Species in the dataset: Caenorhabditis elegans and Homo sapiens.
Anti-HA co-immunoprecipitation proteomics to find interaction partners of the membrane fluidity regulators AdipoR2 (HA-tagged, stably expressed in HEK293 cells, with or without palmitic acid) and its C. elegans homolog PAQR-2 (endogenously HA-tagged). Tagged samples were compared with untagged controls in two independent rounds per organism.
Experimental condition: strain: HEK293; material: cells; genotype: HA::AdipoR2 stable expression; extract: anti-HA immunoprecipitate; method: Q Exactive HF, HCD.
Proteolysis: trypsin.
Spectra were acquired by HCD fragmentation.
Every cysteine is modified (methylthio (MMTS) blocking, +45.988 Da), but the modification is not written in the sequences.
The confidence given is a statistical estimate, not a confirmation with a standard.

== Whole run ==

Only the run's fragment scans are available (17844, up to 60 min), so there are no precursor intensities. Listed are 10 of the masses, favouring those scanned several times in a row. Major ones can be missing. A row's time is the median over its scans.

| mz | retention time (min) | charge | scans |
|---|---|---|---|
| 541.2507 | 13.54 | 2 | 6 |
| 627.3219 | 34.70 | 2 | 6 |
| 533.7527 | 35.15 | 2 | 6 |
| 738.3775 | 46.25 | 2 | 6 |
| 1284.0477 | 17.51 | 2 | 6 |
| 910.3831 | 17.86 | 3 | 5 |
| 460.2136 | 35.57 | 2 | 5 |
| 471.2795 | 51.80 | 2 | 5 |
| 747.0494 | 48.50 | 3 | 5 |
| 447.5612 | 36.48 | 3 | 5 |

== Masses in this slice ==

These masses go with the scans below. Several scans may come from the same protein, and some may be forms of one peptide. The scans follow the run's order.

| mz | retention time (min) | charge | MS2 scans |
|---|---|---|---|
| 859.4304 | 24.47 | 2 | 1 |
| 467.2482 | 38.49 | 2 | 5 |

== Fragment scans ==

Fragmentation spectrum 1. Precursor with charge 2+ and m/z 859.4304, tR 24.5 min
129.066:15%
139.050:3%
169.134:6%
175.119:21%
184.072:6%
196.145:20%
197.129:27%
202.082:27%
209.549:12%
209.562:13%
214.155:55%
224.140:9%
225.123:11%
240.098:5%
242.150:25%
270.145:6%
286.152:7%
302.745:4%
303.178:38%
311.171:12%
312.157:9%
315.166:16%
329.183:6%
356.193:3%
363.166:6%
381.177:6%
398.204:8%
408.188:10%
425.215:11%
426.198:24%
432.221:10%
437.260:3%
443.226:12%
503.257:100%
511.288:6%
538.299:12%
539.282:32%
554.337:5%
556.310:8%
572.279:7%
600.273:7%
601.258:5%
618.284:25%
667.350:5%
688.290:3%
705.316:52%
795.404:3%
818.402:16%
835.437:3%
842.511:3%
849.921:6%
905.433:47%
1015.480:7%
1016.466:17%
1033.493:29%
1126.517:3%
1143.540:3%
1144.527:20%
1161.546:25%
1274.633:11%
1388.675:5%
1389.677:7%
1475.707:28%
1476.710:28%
Proposed peptide: unknown

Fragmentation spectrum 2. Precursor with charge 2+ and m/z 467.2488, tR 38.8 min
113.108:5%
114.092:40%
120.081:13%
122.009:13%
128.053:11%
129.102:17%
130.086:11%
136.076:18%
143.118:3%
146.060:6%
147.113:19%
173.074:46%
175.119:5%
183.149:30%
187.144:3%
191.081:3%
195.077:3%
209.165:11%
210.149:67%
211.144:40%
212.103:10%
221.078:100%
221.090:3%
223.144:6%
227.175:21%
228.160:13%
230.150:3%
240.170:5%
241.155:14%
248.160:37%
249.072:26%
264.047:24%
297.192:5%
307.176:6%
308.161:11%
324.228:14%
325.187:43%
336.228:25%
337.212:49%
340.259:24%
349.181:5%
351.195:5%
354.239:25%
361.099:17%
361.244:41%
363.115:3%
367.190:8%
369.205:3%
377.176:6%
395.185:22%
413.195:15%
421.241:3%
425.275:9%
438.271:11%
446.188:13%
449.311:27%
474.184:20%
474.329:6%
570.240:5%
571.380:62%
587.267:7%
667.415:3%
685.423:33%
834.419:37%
Proposed peptide: VCNPIITK
Assignment confidence: almost certain
Peak labels: 147.113 [y1 +K], 248.160 [y2 +T], 361.244 [y3 +I], 474.329 [y4 +I], 571.380 [y5 +P], 685.423 [y6 +N], 834.419 [y7 +C], 249.072 [b2 +VC], 363.115 [b3 +N], 129.102 [y1-H2O], 130.086 [y1-NH3], 230.150 [y2-H2O], 667.415 [y6-H2O], 221.078 [a2], 324.228 [int. PII], 325.187 [int. NPI], 361.099 [int. CNP], 425.275 [int. PIIT], 438.271 [int. NPII], 474.184 [int. CNPI]

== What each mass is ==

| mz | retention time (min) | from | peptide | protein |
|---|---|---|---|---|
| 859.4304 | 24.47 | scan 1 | unknown | - |
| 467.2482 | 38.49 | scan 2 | VCNPIITK | HSPA8 |